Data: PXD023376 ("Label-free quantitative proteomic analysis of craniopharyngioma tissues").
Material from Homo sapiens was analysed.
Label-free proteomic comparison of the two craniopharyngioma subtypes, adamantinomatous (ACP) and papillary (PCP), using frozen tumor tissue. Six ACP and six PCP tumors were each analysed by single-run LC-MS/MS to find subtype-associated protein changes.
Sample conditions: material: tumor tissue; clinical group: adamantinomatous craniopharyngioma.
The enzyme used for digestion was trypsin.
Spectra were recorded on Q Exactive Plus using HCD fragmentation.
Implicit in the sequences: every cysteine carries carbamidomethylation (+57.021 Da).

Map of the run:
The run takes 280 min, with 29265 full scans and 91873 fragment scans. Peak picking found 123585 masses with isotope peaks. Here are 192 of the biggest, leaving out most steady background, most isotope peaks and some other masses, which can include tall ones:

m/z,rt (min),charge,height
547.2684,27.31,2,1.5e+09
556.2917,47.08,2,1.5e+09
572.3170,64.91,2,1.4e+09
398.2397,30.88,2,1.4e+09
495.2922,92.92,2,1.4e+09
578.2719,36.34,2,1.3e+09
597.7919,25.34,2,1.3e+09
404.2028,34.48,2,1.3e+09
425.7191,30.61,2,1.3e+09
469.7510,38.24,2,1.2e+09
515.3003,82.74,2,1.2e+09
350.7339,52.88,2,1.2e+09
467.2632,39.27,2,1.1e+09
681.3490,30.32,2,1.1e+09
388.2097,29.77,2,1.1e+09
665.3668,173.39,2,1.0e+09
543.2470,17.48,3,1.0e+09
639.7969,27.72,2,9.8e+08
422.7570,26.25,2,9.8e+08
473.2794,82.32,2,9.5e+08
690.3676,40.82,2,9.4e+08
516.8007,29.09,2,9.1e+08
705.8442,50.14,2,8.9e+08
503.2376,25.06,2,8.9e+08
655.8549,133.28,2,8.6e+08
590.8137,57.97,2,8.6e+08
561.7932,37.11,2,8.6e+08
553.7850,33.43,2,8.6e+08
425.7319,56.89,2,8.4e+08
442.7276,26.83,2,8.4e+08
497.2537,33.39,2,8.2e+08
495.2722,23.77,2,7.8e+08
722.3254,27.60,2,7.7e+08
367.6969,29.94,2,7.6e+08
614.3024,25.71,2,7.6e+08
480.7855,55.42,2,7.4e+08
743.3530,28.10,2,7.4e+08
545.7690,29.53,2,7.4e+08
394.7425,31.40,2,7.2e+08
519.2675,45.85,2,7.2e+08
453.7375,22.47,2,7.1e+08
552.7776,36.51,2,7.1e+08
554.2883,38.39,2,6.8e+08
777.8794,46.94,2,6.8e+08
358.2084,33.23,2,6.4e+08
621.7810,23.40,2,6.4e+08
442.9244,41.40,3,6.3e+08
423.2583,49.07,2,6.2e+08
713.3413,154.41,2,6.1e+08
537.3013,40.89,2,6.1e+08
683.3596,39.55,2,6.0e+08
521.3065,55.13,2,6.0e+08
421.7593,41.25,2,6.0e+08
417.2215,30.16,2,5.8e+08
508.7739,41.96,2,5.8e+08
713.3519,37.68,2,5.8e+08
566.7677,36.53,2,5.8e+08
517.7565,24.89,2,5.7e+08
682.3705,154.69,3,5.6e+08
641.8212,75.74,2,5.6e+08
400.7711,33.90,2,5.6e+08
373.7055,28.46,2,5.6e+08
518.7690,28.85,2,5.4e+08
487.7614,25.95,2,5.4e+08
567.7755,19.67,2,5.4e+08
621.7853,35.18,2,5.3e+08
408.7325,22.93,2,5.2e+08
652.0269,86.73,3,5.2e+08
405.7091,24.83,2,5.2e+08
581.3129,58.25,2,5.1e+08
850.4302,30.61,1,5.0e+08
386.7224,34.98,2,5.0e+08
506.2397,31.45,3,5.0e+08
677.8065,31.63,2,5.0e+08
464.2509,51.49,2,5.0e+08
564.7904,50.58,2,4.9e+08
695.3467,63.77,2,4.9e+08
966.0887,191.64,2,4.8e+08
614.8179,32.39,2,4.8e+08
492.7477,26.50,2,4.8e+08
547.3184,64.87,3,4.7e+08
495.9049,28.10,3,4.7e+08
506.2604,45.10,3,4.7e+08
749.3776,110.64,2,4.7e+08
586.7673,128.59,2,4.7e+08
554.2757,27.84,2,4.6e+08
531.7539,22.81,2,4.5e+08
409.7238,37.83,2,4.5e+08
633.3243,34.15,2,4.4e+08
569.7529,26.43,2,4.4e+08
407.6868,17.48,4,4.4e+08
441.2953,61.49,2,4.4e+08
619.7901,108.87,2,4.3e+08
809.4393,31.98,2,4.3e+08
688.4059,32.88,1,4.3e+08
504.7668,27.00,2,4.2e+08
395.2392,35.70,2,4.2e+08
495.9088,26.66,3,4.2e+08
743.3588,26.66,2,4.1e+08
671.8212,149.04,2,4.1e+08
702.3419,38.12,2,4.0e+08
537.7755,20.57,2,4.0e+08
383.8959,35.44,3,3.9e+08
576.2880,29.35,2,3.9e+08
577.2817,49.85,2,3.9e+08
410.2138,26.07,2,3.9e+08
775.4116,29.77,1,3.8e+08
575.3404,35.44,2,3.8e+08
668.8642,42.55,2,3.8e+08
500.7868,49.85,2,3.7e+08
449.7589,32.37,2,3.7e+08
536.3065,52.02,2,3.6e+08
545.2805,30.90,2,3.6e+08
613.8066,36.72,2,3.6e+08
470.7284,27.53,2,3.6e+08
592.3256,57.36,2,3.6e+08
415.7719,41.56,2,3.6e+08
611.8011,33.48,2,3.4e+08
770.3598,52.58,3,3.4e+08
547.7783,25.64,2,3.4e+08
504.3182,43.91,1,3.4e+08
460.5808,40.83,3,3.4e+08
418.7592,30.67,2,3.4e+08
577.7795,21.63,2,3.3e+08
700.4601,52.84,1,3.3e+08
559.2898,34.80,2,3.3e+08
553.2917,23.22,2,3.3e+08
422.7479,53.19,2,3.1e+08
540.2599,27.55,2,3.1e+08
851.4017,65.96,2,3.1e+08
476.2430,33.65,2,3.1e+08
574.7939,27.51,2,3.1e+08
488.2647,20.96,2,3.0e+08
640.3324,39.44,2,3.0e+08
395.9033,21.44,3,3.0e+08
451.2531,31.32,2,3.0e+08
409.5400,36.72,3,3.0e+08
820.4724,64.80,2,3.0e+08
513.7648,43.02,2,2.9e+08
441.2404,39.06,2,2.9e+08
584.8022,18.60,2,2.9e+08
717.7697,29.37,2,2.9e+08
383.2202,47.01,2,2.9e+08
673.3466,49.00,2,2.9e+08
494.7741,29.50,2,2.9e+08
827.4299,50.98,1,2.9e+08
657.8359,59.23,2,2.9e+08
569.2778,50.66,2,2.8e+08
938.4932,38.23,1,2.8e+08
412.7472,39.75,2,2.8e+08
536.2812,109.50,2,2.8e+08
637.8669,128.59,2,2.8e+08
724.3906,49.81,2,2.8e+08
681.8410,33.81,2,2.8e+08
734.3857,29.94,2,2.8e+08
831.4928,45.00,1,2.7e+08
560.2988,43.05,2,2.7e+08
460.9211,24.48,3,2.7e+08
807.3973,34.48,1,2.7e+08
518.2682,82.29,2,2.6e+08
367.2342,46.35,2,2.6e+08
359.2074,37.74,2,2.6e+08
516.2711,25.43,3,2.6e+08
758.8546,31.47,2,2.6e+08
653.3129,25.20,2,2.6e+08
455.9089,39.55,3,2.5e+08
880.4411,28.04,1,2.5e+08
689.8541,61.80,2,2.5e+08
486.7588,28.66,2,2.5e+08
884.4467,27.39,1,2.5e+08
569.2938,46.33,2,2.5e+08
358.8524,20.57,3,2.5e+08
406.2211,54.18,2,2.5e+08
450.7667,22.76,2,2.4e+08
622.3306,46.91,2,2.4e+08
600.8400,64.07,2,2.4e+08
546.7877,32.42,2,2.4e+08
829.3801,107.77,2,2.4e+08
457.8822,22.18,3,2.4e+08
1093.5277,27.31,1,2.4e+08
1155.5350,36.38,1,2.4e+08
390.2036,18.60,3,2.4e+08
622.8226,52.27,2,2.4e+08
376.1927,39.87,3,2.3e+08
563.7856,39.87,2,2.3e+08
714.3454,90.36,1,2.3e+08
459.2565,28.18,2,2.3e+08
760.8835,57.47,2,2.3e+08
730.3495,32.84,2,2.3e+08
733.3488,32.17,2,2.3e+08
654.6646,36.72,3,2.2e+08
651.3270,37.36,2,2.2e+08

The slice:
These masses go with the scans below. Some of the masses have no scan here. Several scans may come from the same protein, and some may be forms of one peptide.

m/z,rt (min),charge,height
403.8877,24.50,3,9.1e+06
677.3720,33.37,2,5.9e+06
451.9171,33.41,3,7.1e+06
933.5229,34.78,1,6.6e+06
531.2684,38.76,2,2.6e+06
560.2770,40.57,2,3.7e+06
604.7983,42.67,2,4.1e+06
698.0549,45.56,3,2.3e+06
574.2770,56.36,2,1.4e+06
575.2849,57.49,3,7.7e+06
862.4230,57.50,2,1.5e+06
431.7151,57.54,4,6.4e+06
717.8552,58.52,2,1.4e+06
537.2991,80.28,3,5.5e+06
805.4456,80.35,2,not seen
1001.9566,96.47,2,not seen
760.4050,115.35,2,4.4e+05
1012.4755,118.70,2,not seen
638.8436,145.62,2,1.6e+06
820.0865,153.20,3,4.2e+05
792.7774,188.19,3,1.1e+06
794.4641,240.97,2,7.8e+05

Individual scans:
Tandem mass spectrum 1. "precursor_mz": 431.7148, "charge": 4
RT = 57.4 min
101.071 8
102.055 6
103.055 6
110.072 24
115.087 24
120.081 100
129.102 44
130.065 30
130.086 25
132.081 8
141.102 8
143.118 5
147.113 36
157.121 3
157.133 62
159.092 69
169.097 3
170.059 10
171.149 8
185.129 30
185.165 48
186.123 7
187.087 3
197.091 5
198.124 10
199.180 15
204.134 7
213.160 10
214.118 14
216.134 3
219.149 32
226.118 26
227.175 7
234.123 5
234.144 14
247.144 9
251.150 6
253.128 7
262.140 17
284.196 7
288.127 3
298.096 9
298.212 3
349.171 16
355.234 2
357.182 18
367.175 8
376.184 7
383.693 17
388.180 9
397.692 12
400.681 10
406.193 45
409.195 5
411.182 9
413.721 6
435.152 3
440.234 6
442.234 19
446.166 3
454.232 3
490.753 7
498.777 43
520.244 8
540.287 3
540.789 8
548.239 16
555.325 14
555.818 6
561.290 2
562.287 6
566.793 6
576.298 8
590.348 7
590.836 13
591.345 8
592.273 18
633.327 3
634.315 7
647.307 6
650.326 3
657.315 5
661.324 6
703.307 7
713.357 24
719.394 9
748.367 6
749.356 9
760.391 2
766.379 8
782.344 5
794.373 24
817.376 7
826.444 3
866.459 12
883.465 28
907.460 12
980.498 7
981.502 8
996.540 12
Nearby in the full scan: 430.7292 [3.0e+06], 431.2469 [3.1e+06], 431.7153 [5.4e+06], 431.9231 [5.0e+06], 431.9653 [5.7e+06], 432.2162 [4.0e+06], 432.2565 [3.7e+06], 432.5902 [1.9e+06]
Peptide candidates:
#1 FVIHCHIPQWGSDK 99%
Protein: Core histone macro-H2A.2 (MACROH2A2, Q9P0M6)
Fragment assignments: 147.113 y_1+, 262.140 y_2+, 349.171 y_3+, 406.193 y_4+, 592.273 y_5+, 817.376 y_7+, 409.195 y_7++, 247.144 b_2+, 657.315 b_5+, 794.373 b_6+, 397.692 b_6++, 907.460 b_7+, 454.232 b_7++, 566.793 b_9++, 129.102 y_1-H2O+, 130.086 y_1-NH3+, 388.180 y_4-H2O+, 288.127 y_5-NH3++, 703.307 y_6-NH3+, 400.681 y_7-NH3++, 219.149 a_2+, 766.379 a_6+, 411.182 IHC internal, 435.152 HCH internal, 446.166 WGSD internal, 548.239 IHCH internal, 101.071 imm(Q), 110.072 imm(H), 120.081 imm(F), 159.092 imm(W)
Probable second peptide in the scan: LAILGIHNEVSK, 3+, precursor 431.92. Ions: 185.129 b_2+, 234.144 y_2+, 298.212 b_3+, 576.298 y_5+, 713.357 y_6+, 826.444 y_7+, 883.465 y_8+, 996.540 y_9+

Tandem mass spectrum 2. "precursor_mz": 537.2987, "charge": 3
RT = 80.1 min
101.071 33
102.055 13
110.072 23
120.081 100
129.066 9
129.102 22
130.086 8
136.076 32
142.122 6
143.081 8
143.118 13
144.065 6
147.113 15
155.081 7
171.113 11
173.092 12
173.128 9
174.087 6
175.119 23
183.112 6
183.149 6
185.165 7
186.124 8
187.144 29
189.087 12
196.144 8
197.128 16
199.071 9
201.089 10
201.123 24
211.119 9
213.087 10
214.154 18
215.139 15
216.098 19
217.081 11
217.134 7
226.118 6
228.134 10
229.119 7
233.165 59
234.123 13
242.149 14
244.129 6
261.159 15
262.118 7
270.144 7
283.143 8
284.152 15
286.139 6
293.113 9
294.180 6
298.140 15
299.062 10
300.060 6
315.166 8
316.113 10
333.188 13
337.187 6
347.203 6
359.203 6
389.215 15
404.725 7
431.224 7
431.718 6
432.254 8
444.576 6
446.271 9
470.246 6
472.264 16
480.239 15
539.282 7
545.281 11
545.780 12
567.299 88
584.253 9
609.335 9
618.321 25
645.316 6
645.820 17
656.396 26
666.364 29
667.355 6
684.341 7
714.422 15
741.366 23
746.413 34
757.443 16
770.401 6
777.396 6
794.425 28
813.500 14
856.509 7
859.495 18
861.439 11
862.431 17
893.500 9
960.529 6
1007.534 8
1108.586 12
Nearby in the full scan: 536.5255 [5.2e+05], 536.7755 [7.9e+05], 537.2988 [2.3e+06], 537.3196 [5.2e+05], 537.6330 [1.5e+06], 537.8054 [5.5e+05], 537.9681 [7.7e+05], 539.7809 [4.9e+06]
Peptide candidates:
#1 FLQITNVQVPHTGR 99%
Protein: Hemicentin-1 (HMCN1, Q96RW7)
Fragment assignments: 175.119 y_1+, 333.188 y_3+, 470.246 y_4+, 567.299 y_5+, 284.152 y_5++, 666.364 y_6+, 794.425 y_7+, 893.500 y_8+, 1007.534 y_9+, 1108.586 y_10+, 261.159 b_2+, 389.215 b_3+, 777.396 y_7-NH3+, 233.165 a_2+, 315.166 TNV internal, 101.071 imm(Q), 110.072 imm(H), 120.081 imm(F)

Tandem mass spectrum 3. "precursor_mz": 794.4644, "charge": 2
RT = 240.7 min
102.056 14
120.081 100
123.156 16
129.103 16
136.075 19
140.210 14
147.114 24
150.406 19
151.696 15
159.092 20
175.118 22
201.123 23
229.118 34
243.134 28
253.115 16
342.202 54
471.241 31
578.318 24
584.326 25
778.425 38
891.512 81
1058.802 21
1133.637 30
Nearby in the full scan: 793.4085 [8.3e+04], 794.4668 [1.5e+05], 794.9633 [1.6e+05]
Peptide candidates:
#1 IDLLELLSISGSSLK 99%
Protein: Hemicentin-1 (HMCN1, Q96RW7)
Fragment assignments: 147.114 y_1+, 578.318 y_6+, 778.425 y_8+, 891.512 y_9+, 1133.637 y_11+, 229.118 b_2+, 342.202 b_3+, 584.326 b_5+, 129.103 y_1-H2O+, 201.123 a_2+, 243.134 LE internal, 471.241 DLLE internal, 102.056 imm(E)

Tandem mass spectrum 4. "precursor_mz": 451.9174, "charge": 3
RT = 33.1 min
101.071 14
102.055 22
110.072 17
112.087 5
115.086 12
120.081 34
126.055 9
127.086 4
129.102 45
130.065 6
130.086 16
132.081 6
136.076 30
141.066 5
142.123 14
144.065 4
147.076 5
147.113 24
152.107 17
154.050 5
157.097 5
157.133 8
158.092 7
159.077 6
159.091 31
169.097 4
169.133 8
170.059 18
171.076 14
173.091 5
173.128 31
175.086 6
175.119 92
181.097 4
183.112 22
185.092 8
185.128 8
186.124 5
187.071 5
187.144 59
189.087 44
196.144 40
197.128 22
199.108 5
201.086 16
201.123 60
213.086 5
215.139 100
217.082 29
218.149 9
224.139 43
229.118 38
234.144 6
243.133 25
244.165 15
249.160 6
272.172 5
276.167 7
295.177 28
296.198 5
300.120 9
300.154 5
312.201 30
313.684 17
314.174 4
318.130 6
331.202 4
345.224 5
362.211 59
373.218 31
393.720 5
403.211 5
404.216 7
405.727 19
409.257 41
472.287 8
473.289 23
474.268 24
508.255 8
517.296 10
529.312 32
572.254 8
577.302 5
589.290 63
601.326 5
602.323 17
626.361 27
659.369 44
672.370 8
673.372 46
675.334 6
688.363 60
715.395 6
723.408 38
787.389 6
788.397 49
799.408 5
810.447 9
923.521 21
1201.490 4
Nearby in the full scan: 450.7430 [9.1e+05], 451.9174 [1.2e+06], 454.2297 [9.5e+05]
Peptide candidates:
#1 SETILSPPPEKR 99%
Protein: Core histone macro-H2A.2 (MACROH2A2, Q9P0M6)
Fragment assignments: 175.119 y_1+, 529.312 y_4+, 626.361 y_5+, 313.684 y_5++, 723.408 y_6+, 362.211 y_6++, 810.447 y_7+, 405.727 y_7++, 217.082 b_2+, 318.130 b_3+, 158.092 y_1-NH3+, 300.120 b_3-H2O+, 189.087 a_2+, 102.055 imm(E), 112.087 imm(R-NH3)
Probable second peptide in the scan: LDAEVPTR, 2+, precursor 450.74. Ions: 229.118 b_2+, 276.167 y_2+, 300.154 b_3+, 373.218 y_3+, 472.287 y_4+, 601.326 y_5+, 672.370 y_6+, 787.389 y_7+

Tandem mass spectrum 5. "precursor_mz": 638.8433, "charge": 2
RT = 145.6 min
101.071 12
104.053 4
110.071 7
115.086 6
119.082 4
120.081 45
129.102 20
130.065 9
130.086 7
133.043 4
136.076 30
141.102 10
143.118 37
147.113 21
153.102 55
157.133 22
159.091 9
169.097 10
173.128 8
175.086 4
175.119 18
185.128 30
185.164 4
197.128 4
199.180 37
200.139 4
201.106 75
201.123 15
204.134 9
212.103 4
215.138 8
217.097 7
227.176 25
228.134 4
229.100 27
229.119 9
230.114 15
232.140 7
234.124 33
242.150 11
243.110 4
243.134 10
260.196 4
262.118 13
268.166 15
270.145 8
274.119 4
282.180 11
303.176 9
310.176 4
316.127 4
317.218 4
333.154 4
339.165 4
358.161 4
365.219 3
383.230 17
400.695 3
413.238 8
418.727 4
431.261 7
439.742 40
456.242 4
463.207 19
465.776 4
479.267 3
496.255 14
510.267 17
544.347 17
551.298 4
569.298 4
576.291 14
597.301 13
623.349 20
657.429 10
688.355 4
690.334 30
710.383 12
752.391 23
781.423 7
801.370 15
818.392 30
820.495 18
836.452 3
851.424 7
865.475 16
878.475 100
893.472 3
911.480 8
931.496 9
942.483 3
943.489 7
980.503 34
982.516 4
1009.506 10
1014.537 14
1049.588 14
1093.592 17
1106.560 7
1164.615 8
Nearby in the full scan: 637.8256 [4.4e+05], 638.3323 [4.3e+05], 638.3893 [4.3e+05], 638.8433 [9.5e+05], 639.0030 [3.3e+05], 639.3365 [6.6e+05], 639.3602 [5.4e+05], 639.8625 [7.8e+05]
Peptide candidates:
#1 GLPMPAITWYK 99%
Protein: Hemicentin-1 (HMCN1, Q96RW7)
Fragment assignments: 147.113 y_1+, 310.176 y_2+, 597.301 y_4+, 710.383 y_5+, 878.475 y_7+, 439.742 y_7++, 1009.506 y_8+, 1106.560 y_9+, 268.166 b_3+, 496.255 b_5+, 781.423 b_8+, 129.102 y_1-H2O+, 130.086 y_1-NH3+, 153.102 b_2-H2O+, 143.118 a_2+, 282.180 PAI internal, 383.230 PAIT internal, 104.053 imm(M), 136.076 imm(Y), 159.091 imm(W)

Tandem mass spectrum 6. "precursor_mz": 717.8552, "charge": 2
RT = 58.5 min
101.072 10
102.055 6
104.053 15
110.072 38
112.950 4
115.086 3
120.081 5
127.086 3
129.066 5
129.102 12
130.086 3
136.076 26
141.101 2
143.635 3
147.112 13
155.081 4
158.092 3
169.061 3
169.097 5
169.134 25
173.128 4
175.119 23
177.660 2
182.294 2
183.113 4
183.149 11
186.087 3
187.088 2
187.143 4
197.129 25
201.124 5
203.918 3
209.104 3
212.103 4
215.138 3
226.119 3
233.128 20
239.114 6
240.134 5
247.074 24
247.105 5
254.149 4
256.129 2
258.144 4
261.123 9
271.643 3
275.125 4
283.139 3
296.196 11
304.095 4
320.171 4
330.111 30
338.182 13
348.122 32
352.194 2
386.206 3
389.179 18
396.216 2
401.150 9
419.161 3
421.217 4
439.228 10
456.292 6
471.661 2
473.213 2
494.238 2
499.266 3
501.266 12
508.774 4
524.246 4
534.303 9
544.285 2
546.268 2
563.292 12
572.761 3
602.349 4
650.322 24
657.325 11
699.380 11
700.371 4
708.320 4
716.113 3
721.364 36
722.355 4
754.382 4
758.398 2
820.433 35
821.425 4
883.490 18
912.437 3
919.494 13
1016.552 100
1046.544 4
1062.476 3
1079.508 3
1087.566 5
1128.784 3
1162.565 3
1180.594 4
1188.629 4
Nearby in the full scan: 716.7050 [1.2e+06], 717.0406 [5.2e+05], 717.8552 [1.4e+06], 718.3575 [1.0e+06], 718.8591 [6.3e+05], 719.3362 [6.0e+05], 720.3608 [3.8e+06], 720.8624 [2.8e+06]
Peptide candidates:
#1 MDTAPVVASPYQR 98%
Protein: Zinc finger matrin-type protein 4 (ZMAT4, Q9H898)
Fragment assignments: 175.119 y_1+, 563.292 y_4+, 650.322 y_5+, 721.364 y_6+, 820.433 y_7+, 919.494 y_8+, 1016.552 y_9+, 508.774 y_9++, 1188.629 y_11+, 247.074 b_2+, 348.122 b_3+, 419.161 b_4+, 158.092 y_1-NH3+, 546.268 y_4-NH3+, 330.111 b_3-H2O+, 401.150 b_4-H2O+, 141.101 AP-CO internal, 169.097 AP internal, 169.134 PV-CO internal, 197.129 PV internal, 233.128 PY-CO internal, 240.134 VAS-H2O internal, 256.129 ASP internal, 258.144 VAS internal, 261.123 PY internal, 296.196 PVV internal, 389.179 PYQ internal, 101.072 imm(Q), 104.053 imm(M), 136.076 imm(Y)

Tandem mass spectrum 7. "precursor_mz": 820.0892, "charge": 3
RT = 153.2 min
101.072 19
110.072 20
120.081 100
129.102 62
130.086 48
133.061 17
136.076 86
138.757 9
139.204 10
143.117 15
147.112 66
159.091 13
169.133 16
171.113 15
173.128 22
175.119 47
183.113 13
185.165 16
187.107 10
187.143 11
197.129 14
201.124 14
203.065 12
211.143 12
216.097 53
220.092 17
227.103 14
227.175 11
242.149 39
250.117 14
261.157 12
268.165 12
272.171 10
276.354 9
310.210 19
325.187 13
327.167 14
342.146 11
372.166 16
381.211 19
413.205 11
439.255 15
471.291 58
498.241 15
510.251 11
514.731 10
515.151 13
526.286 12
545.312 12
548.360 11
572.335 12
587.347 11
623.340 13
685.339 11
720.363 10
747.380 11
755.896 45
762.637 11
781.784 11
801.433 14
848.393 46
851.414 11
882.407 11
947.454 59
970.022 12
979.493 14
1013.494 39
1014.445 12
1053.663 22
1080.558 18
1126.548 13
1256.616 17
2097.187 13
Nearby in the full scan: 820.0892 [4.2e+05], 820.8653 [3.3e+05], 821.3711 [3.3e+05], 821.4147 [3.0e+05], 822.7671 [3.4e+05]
Peptide candidates:
#1 SFHVDVYVPPM[Oxidation]IEGNLATPLNK via the M+1 peak 60%
#2 SFHVDVYVP[Oxidation]PMIEGNLATPLNK via the M+1 peak 15%
#3 SFHVDVYVPP[Oxidation]MIEGNLATPLNK via the M+1 peak 15%
Protein: Hemicentin-1 (HMCN1, Q96RW7)
Fragment assignments (first sequence): 147.112 y_1+, 261.157 y_2+, 471.291 y_4+, 572.335 y_5+, 755.896 y_14++, 372.166 b_3+, 685.339 b_6+, 848.393 b_7+, 947.454 b_8+, 851.414 b_15++, 129.102 y_1-H2O+, 130.086 y_1-NH3+, 747.380 y_14-NH3++, 325.187 PLN internal, 342.146 PPM[Oxidation] internal, 110.072 imm(H), 120.081 imm(F), 136.076 imm(Y)

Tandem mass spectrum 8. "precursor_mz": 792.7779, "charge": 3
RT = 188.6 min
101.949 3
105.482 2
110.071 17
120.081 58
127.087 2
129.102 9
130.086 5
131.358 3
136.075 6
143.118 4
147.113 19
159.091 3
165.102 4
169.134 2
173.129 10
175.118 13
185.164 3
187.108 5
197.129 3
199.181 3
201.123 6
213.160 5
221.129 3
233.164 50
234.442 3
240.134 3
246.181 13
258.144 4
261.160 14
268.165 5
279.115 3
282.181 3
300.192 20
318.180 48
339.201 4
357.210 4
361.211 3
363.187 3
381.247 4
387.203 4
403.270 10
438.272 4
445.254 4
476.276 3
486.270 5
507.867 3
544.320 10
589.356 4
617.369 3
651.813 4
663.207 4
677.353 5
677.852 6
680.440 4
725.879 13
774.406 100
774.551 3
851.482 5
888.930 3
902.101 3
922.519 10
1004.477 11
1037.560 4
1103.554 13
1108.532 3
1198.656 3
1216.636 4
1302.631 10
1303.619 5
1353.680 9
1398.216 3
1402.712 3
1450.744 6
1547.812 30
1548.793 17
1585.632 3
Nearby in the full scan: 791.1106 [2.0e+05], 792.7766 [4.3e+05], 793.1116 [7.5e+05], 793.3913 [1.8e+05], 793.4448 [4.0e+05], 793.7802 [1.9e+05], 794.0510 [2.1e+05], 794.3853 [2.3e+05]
Peptide candidates:
#1 IFGLSVLVPPHIVGENTLEDVK 99%
Protein: Hemicentin-1 (HMCN1, Q96RW7)
Fragment assignments: 147.113 y_1+, 246.181 y_2+, 361.211 y_3+, 1004.477 y_9+, 1103.554 y_10+, 1216.636 y_11+, 677.353 y_12++, 1450.744 y_13+, 725.879 y_13++, 1547.812 y_14+, 774.406 y_14++, 261.160 b_2+, 318.180 b_3+, 617.369 b_6+, 129.102 y_1-H2O+, 130.086 y_1-NH3+, 233.164 a_2+, 169.134 VP-CO internal, 173.129 LS-CO internal, 185.164 VL-CO internal, 187.108 SV internal, 197.129 VP internal, 201.123 LS internal, 213.160 VL internal, 240.134 GLS-H2O internal, 258.144 GLS internal, 282.181 LSV-H2O internal, 300.192 LSV internal, 357.210 GLSV internal, 445.254 PPHI internal, 544.320 PPHIV internal, 110.071 imm(H), 120.081 imm(F), 677.852 y_12++ isotope

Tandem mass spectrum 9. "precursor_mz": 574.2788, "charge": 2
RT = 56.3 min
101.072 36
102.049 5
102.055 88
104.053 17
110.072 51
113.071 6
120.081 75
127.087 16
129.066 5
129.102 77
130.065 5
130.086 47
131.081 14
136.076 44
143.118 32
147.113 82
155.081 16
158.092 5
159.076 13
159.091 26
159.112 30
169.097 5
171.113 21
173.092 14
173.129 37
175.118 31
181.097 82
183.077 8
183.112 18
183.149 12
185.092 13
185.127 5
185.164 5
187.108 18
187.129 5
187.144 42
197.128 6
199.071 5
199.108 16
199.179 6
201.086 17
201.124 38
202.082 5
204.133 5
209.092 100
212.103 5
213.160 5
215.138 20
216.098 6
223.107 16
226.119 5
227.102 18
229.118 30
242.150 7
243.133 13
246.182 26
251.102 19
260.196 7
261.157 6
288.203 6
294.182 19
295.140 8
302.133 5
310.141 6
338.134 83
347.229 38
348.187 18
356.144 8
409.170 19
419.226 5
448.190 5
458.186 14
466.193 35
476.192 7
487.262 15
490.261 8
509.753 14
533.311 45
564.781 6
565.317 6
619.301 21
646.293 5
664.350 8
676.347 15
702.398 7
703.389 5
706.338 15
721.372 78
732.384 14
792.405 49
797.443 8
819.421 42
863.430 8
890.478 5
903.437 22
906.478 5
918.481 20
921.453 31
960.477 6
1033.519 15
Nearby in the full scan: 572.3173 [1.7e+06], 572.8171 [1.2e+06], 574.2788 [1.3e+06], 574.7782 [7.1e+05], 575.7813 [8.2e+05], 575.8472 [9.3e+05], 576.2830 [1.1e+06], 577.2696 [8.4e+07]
Peptide candidates:
#1 EPEAGMWTVK 99%
Protein: Hemicentin-1 (HMCN1, Q96RW7)
Fragment assignments: 147.113 y_1+, 246.182 y_2+, 347.229 y_3+, 533.311 y_4+, 664.350 y_5+, 721.372 y_6+, 792.405 y_7+, 921.453 y_8+, 509.753 y_9++, 227.102 b_2+, 356.144 b_3+, 129.102 y_1-H2O+, 130.086 y_1-NH3+, 903.437 y_8-H2O+, 209.092 b_2-H2O+, 338.134 b_3-H2O+, 409.170 b_4-H2O+, 466.193 b_5-H2O+, 102.055 a_1+, 199.108 a_2+, 104.053 imm(M), 159.091 imm(W)

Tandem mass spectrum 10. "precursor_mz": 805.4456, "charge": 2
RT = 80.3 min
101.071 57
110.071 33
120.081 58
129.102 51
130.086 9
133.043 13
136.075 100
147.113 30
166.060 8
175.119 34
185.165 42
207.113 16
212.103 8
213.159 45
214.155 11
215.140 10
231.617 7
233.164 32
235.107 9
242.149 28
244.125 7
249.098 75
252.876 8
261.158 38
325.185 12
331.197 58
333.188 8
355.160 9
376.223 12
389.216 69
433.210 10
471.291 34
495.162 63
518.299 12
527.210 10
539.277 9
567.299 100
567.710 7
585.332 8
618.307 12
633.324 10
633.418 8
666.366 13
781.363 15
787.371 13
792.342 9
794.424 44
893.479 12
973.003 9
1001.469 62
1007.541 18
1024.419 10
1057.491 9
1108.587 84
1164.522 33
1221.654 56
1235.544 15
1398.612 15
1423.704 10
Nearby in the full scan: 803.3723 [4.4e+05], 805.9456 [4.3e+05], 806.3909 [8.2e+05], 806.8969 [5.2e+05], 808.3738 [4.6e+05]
Same neutral mass as scan 2, at another charge and at about the same time. Shared peaks include scan 2's b_3+, y_1+, y_3+, y_5+, y_6+, y_7+, y_9+ and y_10+.
Peptide candidates:
#1 FLQITNVQVPHTGR 99%
Protein: Hemicentin-1 (HMCN1, Q96RW7)
Fragment assignments: 175.119 y_1+, 333.188 y_3+, 567.299 y_5+, 666.366 y_6+, 794.424 y_7+, 893.479 y_8+, 1007.541 y_9+, 1108.587 y_10+, 1221.654 y_11+, 261.158 b_2+, 389.216 b_3+, 585.332 b_5-H2O+, 233.164 a_2+, 325.185 QVP internal, 101.071 imm(Q), 110.071 imm(H), 120.081 imm(F)

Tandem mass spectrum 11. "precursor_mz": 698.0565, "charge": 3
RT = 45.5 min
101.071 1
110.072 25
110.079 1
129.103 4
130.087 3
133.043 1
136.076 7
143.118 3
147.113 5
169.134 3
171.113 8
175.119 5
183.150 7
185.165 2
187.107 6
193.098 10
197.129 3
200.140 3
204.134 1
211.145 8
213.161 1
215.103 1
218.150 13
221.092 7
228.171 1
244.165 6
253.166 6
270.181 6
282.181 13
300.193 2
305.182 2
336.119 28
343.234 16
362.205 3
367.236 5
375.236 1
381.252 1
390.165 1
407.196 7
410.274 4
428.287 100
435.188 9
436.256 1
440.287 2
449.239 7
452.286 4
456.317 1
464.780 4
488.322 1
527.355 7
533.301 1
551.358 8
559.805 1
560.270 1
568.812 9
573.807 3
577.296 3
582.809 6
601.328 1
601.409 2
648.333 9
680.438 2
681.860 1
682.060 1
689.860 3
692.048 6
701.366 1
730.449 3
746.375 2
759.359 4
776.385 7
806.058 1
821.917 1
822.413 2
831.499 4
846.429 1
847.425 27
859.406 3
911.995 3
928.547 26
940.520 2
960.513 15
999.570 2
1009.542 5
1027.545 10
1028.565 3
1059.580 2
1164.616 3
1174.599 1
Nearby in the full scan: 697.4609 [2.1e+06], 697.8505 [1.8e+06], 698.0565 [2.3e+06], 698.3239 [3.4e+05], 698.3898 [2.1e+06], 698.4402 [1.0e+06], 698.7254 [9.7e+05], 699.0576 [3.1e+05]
Peptide candidates:
#1 IRPTITNSGSHPTEIIVTR 99%
Protein: Hemicentin-1 (HMCN1, Q96RW7)
Fragment assignments: 175.119 y_1+, 375.236 y_3+, 488.322 y_4+, 601.409 y_5+, 730.449 y_6+, 831.499 y_7+, 928.547 y_8+, 464.780 y_8++, 533.301 y_9++, 911.995 y_17++, 940.520 b_9+, 1027.545 b_10+, 1164.616 b_11+, 582.809 b_11++, 681.860 b_13++, 746.375 b_14++, 253.166 b_2-NH3+, 282.181 b_5-H2O++, 1009.542 b_10-H2O+, 573.807 b_11-H2O++, 692.048 prec-H2O+++, 110.072 imm(H)

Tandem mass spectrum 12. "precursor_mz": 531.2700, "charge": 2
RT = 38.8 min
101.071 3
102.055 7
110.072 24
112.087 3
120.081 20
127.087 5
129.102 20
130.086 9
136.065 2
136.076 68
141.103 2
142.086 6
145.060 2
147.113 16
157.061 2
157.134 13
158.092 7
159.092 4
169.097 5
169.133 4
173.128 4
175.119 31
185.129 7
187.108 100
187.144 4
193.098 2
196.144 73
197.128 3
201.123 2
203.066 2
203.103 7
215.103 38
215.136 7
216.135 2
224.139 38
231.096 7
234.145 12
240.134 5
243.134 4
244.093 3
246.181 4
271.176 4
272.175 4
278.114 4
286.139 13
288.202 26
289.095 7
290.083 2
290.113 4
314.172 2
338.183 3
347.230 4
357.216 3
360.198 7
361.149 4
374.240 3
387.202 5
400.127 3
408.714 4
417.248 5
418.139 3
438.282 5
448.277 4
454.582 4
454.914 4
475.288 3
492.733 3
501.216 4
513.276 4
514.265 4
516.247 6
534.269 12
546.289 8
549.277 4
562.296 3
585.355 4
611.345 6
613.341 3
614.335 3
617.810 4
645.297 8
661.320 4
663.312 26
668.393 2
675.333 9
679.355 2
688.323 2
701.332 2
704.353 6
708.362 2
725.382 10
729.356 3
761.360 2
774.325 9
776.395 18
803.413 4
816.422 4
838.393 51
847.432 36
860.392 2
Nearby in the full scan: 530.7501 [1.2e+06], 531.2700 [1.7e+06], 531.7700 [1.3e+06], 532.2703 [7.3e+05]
Peptide candidates:
#1 DVALECQVK 99%
Protein: Hemicentin-1 (HMCN1, Q96RW7)
Fragment assignments: 147.113 y_1+, 246.181 y_2+, 374.240 y_3+, 534.269 y_4+, 663.312 y_5+, 776.395 y_6+, 847.432 y_7+, 215.103 b_2+, 286.139 b_3+, 129.102 y_1-H2O+, 130.086 y_1-NH3+, 357.216 y_3-NH3+, 645.297 y_5-H2O+, 187.108 a_2+, 314.172 ALE internal, 400.127 ECQ-H2O internal, 418.139 ECQ internal, 101.071 imm(Q), 102.055 imm(E)

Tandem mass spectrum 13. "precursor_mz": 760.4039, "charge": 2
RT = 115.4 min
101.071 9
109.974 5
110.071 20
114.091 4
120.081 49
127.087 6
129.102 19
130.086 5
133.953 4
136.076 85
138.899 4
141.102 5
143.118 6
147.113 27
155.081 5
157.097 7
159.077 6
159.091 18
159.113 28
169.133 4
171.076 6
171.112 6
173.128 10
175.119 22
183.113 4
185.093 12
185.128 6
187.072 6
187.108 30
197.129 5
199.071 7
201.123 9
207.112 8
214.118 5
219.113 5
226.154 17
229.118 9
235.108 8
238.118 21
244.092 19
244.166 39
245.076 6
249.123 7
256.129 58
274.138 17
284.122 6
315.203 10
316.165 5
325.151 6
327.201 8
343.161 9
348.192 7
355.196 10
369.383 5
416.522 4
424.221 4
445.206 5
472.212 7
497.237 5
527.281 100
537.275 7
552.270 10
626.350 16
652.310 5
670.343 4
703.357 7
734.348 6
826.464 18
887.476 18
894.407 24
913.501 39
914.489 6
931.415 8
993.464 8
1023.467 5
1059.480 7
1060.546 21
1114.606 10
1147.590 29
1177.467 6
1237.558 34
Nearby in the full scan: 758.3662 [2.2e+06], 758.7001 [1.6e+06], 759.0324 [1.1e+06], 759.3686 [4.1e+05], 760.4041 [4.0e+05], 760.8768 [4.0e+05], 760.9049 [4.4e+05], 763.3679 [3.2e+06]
Peptide candidates:
#1 VSSVSFSSIVPDAPK 99%
Protein: Hemicentin-1 (HMCN1, Q96RW7)
Fragment assignments: 147.113 y_1+, 244.166 y_2+, 315.203 y_3+, 527.281 y_5+, 626.350 y_6+, 826.464 y_8+, 913.501 y_9+, 1060.546 y_10+, 1147.590 y_11+, 187.108 b_2+, 274.138 b_3+, 129.102 y_1-H2O+, 130.086 y_1-NH3+, 226.154 y_2-H2O+, 256.129 b_3-H2O+, 355.196 b_4-H2O+, 159.113 a_2+, 159.077 DA-CO internal, 169.133 VP-CO internal, 173.128 SI-CO internal, 183.113 SI-H2O internal, 187.072 DA internal, 197.129 VP internal, 201.123 SI internal, 207.112 SF-CO internal, 235.108 SF internal, 284.122 PDA internal, 120.081 imm(F)

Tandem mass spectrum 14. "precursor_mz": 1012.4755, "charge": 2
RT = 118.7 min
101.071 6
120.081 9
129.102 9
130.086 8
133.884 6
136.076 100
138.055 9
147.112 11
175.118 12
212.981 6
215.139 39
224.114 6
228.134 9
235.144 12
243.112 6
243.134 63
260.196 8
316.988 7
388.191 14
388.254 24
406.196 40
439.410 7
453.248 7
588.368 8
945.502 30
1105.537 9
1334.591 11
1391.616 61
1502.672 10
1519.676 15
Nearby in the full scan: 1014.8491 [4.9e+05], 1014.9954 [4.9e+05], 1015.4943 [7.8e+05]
Peptide candidates:
#1 ELYVQGGGDCPEMSIGAIK 99%
Protein: Hemicentin-1 (HMCN1, Q96RW7)
Fragment assignments: 147.112 y_1+, 260.196 y_2+, 388.254 y_4+, 588.368 y_6+, 945.502 y_9+, 1105.537 y_10+, 1334.591 y_13+, 1391.616 y_14+, 1519.676 y_15+, 243.134 b_2+, 406.196 b_3+, 129.102 y_1-H2O+, 130.086 y_1-NH3+, 1502.672 y_15-NH3+, 388.191 b_3-H2O+, 215.139 a_2+, 228.134 VQ internal, 101.071 imm(Q), 136.076 imm(Y)

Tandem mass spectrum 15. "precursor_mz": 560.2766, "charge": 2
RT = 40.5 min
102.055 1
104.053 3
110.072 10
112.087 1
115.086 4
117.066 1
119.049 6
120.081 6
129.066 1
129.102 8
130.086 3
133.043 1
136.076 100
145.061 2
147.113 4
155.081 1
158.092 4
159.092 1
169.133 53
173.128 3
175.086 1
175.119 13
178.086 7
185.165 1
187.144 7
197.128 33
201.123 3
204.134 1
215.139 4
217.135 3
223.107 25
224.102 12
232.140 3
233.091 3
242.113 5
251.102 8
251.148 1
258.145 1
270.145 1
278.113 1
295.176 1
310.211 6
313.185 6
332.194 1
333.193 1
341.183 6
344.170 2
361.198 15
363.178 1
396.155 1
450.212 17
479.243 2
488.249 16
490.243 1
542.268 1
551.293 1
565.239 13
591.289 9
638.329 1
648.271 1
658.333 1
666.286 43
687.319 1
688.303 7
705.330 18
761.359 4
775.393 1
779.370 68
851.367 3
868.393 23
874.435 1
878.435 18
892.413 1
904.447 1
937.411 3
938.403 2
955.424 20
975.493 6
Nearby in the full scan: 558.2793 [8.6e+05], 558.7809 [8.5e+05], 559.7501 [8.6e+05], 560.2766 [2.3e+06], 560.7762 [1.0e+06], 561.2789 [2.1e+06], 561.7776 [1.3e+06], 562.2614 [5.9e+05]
Peptide candidates:
#1 GSPVLTDSMGR 99%
Protein: Hemicentin-1 (HMCN1, Q96RW7)
Fragment assignments: 175.119 y_1+, 232.140 y_2+, 363.178 y_3+, 450.212 y_4+, 565.239 y_5+, 666.286 y_6+, 779.370 y_7+, 878.435 y_8+, 975.493 y_9+, 488.249 y_9++, 145.061 b_2+, 242.113 b_3+, 341.183 b_4+, 158.092 y_1-NH3+, 648.271 y_6-H2O+, 761.359 y_7-H2O+, 479.243 y_9-H2O++, 224.102 b_3-H2O+, 117.066 a_2+, 313.185 a_4+, 310.211 PVL internal, 104.053 imm(M), 112.087 imm(R-NH3)
Probable second peptide in the scan: YSYNTEWR, 2+, precursor 559.75. Ions: 251.102 b_2+, 361.198 y_2+, 490.243 y_3+, 591.289 y_4+, 705.330 y_5+, 868.393 y_6+, 955.424 y_7+

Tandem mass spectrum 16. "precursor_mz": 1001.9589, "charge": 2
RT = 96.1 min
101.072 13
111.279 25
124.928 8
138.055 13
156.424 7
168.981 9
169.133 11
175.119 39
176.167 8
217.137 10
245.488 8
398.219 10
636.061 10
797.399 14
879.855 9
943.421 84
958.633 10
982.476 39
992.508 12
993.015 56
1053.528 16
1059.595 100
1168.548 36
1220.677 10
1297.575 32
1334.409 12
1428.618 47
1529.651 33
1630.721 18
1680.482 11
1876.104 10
Peptide candidates:
#1 LMQTTMEDAGQYTCVVR 99%
Protein: Hemicentin-1 (HMCN1, Q96RW7)
Fragment assignments: 175.119 y_1+, 797.399 y_6+, 982.476 y_8+, 1053.528 y_9+, 1168.548 y_10+, 1297.575 y_11+, 1428.618 y_12+, 1529.651 y_13+, 1630.721 y_14+, 217.137 a_2+, 101.072 imm(Q)

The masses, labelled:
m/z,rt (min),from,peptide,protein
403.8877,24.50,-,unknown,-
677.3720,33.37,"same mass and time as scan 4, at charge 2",SETILSPPPEKR,MACROH2A2
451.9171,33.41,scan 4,SETILSPPPEKR,MACROH2A2
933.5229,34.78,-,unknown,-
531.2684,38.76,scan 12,DVALECQVK,HMCN1
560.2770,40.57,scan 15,GSPVLTDSMGR,HMCN1
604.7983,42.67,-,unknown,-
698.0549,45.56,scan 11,IRPTITNSGSHPTEIIVTR,HMCN1
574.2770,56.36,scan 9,EPEAGMWTVK,HMCN1
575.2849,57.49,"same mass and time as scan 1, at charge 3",FVIHCHIPQWGSDK,MACROH2A2
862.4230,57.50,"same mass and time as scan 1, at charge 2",FVIHCHIPQWGSDK,MACROH2A2
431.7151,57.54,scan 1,FVIHCHIPQWGSDK,MACROH2A2
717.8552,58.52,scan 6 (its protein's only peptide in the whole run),MDTAPVVASPYQR,ZMAT4 (rests on one peptide)
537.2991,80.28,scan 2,FLQITNVQVPHTGR,HMCN1
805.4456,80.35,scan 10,FLQITNVQVPHTGR,HMCN1
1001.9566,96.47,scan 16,LMQTTMEDAGQYTCVVR,HMCN1
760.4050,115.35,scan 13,VSSVSFSSIVPDAPK,HMCN1
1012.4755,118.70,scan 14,ELYVQGGGDCPEMSIGAIK,HMCN1
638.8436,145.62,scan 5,GLPMPAITWYK,HMCN1
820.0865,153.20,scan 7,SFHVDVYVPPM[Oxidation]IEGNLATPLNK via the M+1 peak (site uncertain),HMCN1
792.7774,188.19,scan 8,IFGLSVLVPPHIVGENTLEDVK,HMCN1
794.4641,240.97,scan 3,IDLLELLSISGSSLK,HMCN1

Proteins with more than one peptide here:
- Scans 1 and 4: 2 peptides of Core histone macro-H2A.2 (MACROH2A2, Q9P0M6). These scans cover residues 124-135 and 272-285 of its 372 residues.
- Scans 2, 3, 5, 7, 8, 9, 10, 11, 12, 13, 14, 15 and 16: 12 peptides of Hemicentin-1 (HMCN1, Q96RW7). These scans cover residues 109-127, 291-300, 359-373, 418-432, 1470-1478, 1573-1583, 1630-1651, 2234-2244, 2288-2306, 2444-2460, 2469-2490 and 2534-2547 of its 5635 residues.